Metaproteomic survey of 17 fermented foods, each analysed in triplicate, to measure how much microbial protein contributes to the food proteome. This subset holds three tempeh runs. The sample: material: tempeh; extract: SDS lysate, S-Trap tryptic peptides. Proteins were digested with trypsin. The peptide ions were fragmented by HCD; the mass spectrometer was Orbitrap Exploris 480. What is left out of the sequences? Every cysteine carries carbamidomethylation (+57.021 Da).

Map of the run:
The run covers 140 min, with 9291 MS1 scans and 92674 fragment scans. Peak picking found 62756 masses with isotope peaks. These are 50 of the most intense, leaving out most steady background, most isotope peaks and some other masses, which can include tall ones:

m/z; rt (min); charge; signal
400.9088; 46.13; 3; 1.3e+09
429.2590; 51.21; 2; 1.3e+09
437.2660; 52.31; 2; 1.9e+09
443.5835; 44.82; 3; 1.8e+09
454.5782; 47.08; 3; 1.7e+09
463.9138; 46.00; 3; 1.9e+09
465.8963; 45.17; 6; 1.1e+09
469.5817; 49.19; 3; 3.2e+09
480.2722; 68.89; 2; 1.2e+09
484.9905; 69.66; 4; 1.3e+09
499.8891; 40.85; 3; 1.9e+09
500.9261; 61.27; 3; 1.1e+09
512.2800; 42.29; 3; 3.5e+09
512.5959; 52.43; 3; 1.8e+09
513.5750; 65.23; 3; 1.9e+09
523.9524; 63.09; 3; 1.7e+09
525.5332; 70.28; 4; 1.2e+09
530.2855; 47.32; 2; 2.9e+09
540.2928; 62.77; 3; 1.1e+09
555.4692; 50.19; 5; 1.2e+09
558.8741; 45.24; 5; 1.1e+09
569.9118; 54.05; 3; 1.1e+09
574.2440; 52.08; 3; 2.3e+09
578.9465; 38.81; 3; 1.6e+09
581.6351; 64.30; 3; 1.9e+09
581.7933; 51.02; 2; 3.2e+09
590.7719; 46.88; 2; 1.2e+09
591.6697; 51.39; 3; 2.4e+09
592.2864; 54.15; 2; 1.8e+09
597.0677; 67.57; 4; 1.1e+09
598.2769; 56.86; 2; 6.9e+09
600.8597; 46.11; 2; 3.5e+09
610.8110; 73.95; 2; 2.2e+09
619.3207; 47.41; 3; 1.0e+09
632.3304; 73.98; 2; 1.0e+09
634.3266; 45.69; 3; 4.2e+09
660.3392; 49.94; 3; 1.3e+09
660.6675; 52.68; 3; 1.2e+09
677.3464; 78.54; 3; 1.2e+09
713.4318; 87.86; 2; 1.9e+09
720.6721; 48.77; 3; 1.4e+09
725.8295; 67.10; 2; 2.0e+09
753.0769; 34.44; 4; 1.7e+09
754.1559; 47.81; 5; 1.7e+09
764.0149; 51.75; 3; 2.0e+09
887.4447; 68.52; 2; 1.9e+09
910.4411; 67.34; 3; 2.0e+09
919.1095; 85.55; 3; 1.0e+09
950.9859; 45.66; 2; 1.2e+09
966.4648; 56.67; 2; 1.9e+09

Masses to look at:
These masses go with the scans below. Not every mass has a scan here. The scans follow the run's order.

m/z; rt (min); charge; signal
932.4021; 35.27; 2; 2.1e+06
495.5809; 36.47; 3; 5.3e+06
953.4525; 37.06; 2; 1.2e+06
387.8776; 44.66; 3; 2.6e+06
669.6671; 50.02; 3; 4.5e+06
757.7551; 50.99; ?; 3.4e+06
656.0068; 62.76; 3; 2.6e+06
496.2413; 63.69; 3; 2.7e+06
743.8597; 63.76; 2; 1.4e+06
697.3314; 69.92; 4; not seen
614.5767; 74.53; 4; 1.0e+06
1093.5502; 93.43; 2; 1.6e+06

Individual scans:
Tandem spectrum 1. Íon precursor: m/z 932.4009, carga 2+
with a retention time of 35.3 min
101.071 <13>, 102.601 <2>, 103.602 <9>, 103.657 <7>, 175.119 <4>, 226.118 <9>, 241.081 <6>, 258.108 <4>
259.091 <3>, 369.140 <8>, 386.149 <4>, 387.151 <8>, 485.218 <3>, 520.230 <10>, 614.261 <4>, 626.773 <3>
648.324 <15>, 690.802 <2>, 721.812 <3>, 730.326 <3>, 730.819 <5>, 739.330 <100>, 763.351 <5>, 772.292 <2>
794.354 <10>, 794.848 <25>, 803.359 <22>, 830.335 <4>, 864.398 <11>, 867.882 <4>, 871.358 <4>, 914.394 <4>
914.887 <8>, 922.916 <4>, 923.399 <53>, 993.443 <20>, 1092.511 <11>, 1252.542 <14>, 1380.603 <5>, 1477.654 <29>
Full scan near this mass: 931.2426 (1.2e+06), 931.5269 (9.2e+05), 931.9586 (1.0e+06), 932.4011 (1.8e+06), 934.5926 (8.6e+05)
Proposed sequence: EEQPQCVETDKGCQR
Confidence: 0.99
Lower-ranked matches: n/a
Peaks accounted for: 101.071 imm Q | 175.119 y1+ | 226.118 int. QP | 241.081 b2-H2O+ | 258.108 int. EQ | 259.091 b2+ | 369.140 b3-H2O+ | 386.149 int. PQC | 387.151 b3+ | 485.218 int. PQCV | 520.230 y4+ | 614.261 int. PQCVE | 626.773 y10++ | 648.324 y5+ | 690.802 y11++ | 730.326 y12-H2O++ | 730.819 y12-NH3++ | 739.330 y12++ | 763.351 y6+ | 772.292 b6+ | 794.354 y13-H2O++ | 794.848 y13-NH3++ | 803.359 y13++ | 864.398 y7+ | 867.882 y14++ | 871.358 b7+ | 923.399 precursor-H2O++ | 993.443 y8+ | 1092.511 y9+ | 1252.542 y10+ | 1380.603 y11+ | 1477.654 y12+

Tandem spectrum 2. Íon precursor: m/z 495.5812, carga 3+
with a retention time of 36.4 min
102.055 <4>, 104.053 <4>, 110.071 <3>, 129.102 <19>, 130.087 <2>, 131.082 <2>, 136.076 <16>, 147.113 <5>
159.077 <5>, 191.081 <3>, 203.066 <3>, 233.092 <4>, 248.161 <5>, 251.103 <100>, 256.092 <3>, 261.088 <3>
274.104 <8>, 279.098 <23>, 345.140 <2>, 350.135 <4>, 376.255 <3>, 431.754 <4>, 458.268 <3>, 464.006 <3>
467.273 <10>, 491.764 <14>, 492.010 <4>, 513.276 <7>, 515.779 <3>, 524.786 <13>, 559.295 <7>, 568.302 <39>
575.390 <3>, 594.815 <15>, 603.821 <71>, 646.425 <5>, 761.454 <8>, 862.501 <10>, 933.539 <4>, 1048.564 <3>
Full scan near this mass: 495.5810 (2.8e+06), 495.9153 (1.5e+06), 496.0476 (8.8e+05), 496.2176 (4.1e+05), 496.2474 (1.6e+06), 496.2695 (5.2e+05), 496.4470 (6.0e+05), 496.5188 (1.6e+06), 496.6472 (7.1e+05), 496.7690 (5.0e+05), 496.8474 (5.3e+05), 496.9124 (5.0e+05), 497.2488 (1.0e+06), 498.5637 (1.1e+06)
Proposed sequence: DYASDATDAAKKTK
Confidence: 0.99
Lower-ranked matches: n/a
Peaks accounted for: 129.102 y1-H2O+ | 130.087 y1-NH3+ | 131.082 int. AS-CO | 136.076 imm Y | 147.113 y1+ | 159.077 int. AS | 203.066 int. SD | 248.161 y2+ | 251.103 a2+ | 256.092 int. ASD-H2O | 261.088 b2-H2O+ | 274.104 int. ASD | 279.098 b2+ | 345.140 int. ASDA | 350.135 b3+ | 376.255 y3+ | 431.754 y8++ | 458.268 y9-H2O++ | 467.273 y9++ | 515.779 y10-H2O++ | 524.786 y10++ | 559.295 y11-H2O++ | 568.302 y11++ | 575.390 y5+ | 594.815 y12-H2O++ | 603.821 y12++ | 646.425 y6+ | 761.454 y7+ | 862.501 y8+ | 933.539 y9+ | 1048.564 y10+

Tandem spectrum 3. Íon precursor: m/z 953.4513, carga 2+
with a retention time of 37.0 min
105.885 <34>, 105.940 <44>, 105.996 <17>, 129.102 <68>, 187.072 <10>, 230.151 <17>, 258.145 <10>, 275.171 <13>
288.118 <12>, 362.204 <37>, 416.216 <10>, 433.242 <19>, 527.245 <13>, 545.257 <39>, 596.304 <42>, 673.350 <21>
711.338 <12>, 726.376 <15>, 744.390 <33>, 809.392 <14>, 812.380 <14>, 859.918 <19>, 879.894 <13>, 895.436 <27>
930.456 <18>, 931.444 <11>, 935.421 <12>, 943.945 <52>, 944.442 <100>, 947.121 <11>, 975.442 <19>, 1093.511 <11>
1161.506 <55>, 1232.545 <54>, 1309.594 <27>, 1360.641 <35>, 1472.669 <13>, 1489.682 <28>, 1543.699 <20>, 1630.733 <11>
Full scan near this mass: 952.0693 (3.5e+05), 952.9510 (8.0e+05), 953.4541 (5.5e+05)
Proposed sequence: DATKEKAGEYTDYASQK picked at isotope +1
Confidence: 0.99
Lower-ranked matches: n/a
Peaks accounted for: 129.102 y1-H2O+ | 187.072 b2+ | 230.151 int. TK | 258.145 y2-NH3+ | 275.171 y2+ | 288.118 b3+ | 362.204 y3+ | 416.216 b4+ | 433.242 y4+ | 527.245 b5-H2O+ | 545.257 b5+ | 596.304 y5+ | 673.350 b6+ | 711.338 y6+ | 726.376 b7-H2O+ | 744.390 b7+ | 809.392 y14++ | 812.380 y7+ | 859.918 y15++ | 879.894 b16++ | 895.436 y16++ | 930.456 b9+ | 943.945 precursor-H2O++ | 944.442 precursor-NH3++ | 975.442 y8+ | 1093.511 b10+ | 1161.506 y10+ | 1232.545 y11+ | 1309.594 b12+ | 1360.641 y12+ | 1472.669 b13+ | 1489.682 y13+ | 1543.699 b14+ | 1630.733 b15+

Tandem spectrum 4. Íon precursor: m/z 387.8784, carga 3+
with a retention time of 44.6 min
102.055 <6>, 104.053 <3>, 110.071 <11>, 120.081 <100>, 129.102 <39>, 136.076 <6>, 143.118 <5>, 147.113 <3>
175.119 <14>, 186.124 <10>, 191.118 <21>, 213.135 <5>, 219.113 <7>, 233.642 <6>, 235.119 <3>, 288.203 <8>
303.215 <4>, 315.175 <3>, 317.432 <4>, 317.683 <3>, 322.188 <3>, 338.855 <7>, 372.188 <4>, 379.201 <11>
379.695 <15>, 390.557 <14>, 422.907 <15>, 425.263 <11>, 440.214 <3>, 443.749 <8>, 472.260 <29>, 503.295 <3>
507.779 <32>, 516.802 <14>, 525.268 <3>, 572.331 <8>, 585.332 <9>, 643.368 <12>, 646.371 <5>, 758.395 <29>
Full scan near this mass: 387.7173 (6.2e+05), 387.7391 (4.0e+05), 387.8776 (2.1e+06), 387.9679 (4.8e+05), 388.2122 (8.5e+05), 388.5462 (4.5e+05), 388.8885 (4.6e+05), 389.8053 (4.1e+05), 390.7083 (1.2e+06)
Proposed sequence: FAGKDAFHLR
Confidence: 0.99
Lower-ranked matches: n/a
Peaks accounted for: 110.071 imm H | 120.081 imm F | 175.119 y1+ | 186.124 int. GK | 191.118 a2+ | 213.135 y3++ | 219.113 b2+ | 288.203 y2+ | 315.175 y8+++ | 322.188 y5++ | 338.855 y9+++ | 372.188 int. AGKD | 425.263 y3+ | 443.749 y7++ | 472.260 y8++ | 507.779 y9++ | 572.331 y4+ | 643.368 y5+ | 758.395 y6+

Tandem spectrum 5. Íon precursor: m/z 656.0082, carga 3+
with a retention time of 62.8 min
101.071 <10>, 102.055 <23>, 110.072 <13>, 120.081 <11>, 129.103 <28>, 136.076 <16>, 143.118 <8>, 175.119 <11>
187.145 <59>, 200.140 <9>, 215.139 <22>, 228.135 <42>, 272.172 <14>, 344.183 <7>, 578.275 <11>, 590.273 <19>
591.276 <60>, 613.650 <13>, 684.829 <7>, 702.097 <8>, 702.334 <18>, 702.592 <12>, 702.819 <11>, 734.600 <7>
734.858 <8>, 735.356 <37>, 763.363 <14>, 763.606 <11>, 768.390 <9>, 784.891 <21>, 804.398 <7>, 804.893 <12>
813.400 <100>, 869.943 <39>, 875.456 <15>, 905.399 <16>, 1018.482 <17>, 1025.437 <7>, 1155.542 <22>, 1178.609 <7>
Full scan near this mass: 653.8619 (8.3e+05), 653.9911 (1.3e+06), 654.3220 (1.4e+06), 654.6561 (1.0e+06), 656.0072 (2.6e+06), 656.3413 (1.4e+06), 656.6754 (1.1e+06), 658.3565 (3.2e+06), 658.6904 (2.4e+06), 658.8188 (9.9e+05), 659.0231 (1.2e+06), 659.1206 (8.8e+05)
Proposed sequence: GGILGVTNVHLNEEETQR
Confidence: 0.99
Lower-ranked matches: n/a
Peaks accounted for: 101.071 imm Q | 102.055 imm E | 110.072 imm H | 175.119 y1+ | 200.140 a3+ | 228.135 b3+ | 578.275 y9++ | 684.829 y11++ | 735.356 y12++ | 784.891 y13++ | 804.398 y14-H2O++ | 804.893 y14-NH3++ | 813.400 y14++ | 869.943 y15++ | 905.399 y7+ | 1018.482 y8+ | 1155.542 y9+

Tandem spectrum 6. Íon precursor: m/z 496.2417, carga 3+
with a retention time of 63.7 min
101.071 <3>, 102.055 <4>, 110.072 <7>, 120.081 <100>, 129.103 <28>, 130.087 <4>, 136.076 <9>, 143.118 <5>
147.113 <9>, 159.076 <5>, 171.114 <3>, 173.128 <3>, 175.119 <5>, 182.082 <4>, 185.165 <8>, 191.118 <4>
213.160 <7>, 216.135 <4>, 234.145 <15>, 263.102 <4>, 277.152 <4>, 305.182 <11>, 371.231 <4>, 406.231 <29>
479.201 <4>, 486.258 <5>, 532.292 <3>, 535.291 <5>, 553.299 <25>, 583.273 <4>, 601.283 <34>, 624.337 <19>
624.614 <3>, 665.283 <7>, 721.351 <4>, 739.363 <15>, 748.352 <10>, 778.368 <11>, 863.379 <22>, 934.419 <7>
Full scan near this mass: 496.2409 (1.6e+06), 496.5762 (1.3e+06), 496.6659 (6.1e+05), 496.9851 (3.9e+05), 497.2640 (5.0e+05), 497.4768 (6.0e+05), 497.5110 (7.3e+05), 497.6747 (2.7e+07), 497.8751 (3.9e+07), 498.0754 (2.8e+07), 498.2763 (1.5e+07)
Proposed sequence: KLEDDFDAFTASK
Confidence: 0.99
Lower-ranked matches: n/a
Peaks accounted for: 102.055 imm E | 120.081 imm F | 129.103 y1-H2O+ | 130.087 y1-NH3+ | 147.113 y1+ | 159.076 int. AS | 216.135 y2-H2O+ | 234.145 y2+ | 263.102 int. DF | 277.152 y5++ | 305.182 y3+ | 371.231 b3+ | 406.231 y4+ | 486.258 b4+ | 535.291 y5-H2O+ | 553.299 y5+ | 583.273 b5-H2O+ | 601.283 b5+ | 624.337 y6+ | 721.351 y7-H2O+ | 739.363 y7+ | 748.352 b6+ | 863.379 b7+ | 934.419 b8+

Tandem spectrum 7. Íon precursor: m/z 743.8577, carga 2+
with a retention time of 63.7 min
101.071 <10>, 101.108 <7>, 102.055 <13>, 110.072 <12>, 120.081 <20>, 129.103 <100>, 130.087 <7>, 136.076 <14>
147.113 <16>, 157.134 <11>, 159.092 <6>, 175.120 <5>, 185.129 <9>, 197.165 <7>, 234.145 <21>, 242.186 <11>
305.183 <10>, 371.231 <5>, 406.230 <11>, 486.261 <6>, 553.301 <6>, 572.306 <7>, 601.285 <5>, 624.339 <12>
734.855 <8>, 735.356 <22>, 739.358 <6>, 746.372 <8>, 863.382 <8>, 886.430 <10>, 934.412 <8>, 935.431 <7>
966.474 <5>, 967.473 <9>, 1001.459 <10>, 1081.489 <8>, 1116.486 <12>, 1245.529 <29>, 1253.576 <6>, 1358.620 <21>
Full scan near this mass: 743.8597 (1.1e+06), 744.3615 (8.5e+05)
The same neutral mass as scan 6, at another charge and at about the same time. Shared peaks include that scan's b8+, y1+, y2+, y3+, y4+, y5+, y6+ and y7+.
Proposed sequence: KLEDDFDAFTASK
Confidence: 0.99
Lower-ranked matches: n/a
Peaks accounted for: 101.108 a1+ | 102.055 imm E | 120.081 imm F | 129.103 y1-H2O+ | 130.087 y1-NH3+ | 147.113 y1+ | 234.145 y2+ | 242.186 b2+ | 305.183 y3+ | 371.231 b3+ | 406.230 y4+ | 486.261 b4+ | 553.301 y5+ | 601.285 b5+ | 624.339 y6+ | 734.855 precursor-H2O++ | 735.356 precursor-NH3++ | 739.358 y7+ | 863.382 b7+ | 886.430 y8+ | 934.412 b8+ | 1001.459 y9+ | 1081.489 b9+ | 1116.486 y10+ | 1245.529 y11+ | 1253.576 b11+ | 1358.620 y12+

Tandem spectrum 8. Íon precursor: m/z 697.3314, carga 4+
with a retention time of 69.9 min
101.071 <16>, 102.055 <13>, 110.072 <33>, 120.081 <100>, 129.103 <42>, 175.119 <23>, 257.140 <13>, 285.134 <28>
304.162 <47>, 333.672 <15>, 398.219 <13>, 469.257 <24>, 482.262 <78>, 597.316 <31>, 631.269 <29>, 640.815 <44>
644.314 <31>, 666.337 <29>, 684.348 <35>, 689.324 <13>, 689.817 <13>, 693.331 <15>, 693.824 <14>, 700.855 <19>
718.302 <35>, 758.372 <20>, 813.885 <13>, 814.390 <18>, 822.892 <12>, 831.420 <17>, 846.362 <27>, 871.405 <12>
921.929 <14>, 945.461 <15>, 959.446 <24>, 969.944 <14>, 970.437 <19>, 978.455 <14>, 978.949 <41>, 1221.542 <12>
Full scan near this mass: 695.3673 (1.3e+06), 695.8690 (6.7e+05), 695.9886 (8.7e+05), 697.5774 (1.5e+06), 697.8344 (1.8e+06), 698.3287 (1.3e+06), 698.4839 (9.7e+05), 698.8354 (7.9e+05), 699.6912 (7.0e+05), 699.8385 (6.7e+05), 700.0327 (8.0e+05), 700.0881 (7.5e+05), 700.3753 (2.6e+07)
Proposed sequence: HFLAQSFNT[Dehydrated]NEDIAEKLQSPDDER
Confidence: 0.75
Lower-ranked matches: HFLAQSFNTNE[Dehydrated]DIAEKLQSPDDER - 0.10
Too few site-determining ions to place the modification firmly.
Fragments explained for the first candidate: 101.071 imm Q | 102.055 imm E | 110.072 imm H | 120.081 imm F | 175.119 y1+ | 257.140 a2+ | 285.134 b2+ | 304.162 y2+ | 333.672 b6-H2O++ | 398.219 b3+ | 469.257 b4+ | 597.316 b5+ | 631.269 y5+ | 644.314 y11++ | 666.337 b6-H2O+ | 684.348 b6+ | 700.855 y12++ | 718.302 y6+ | 758.372 y13++ | 813.885 y14-H2O++ | 814.390 b7-NH3+ | 822.892 y14++ | 831.420 b7+ | 846.362 y7+ | 871.405 b23+++ | 945.461 b8+ | 959.446 y8+ | 969.944 y17-NH3++ | 970.437 y17-NH3++ 13C | 978.455 y17++

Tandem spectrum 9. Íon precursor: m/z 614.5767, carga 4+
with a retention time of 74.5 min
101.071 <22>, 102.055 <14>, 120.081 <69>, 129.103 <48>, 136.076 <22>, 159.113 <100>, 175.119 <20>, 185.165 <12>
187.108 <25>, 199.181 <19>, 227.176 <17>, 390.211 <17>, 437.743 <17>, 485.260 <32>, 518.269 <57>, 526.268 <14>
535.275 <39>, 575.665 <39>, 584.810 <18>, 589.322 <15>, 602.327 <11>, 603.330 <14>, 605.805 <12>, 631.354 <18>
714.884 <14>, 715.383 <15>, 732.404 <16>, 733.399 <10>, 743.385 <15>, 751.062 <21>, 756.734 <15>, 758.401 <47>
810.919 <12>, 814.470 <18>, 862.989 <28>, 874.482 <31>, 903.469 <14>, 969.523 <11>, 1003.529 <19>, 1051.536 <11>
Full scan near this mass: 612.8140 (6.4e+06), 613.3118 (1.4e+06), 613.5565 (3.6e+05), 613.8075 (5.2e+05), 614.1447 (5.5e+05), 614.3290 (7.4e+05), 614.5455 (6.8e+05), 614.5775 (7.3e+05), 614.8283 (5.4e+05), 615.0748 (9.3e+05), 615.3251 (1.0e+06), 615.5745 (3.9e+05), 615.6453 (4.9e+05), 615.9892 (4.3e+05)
Proposed sequence: SVSDADIRKYQLFAQTLQQSR picked at isotope +1
Confidence: 0.90
Lower-ranked matches: n/a
Peaks accounted for: 101.071 imm Q | 120.081 imm F | 136.076 imm Y | 159.113 a2+ | 175.119 y1+ | 187.108 b2+ | 390.211 y3+ | 518.269 y4+ | 631.354 y5+ | 715.383 y6-NH3+ | 732.404 y6+ | 756.734 y19+++ | 903.469 b16-H2O++

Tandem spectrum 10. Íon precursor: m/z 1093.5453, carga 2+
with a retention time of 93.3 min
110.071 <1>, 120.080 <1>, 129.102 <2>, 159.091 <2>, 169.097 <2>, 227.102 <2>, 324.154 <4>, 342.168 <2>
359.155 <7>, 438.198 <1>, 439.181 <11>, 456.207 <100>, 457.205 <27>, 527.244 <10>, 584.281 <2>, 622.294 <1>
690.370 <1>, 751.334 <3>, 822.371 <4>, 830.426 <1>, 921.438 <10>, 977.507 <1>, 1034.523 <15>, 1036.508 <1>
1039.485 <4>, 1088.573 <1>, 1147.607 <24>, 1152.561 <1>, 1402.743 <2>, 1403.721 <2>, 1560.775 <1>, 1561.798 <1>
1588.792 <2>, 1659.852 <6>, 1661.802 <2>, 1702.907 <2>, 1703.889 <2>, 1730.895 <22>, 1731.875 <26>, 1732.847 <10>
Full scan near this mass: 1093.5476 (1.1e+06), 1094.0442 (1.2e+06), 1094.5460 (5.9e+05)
Proposed sequence: no reliable match

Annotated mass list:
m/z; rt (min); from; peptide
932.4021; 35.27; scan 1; EEQPQCVETDKGCQR
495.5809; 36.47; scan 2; DYASDATDAAKKTK
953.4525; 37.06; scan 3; DATKEKAGEYTDYASQK picked at isotope +1
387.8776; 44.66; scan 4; FAGKDAFHLR
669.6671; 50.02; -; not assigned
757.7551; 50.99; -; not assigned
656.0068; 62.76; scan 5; GGILGVTNVHLNEEETQR
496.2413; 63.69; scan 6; KLEDDFDAFTASK
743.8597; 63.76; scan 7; KLEDDFDAFTASK
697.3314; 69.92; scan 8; HFLAQSFNT[Dehydrated]NEDIAEKLQSPDDER (site uncertain)
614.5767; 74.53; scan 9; SVSDADIRKYQLFAQTLQQSR picked at isotope +1
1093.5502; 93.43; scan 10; not assigned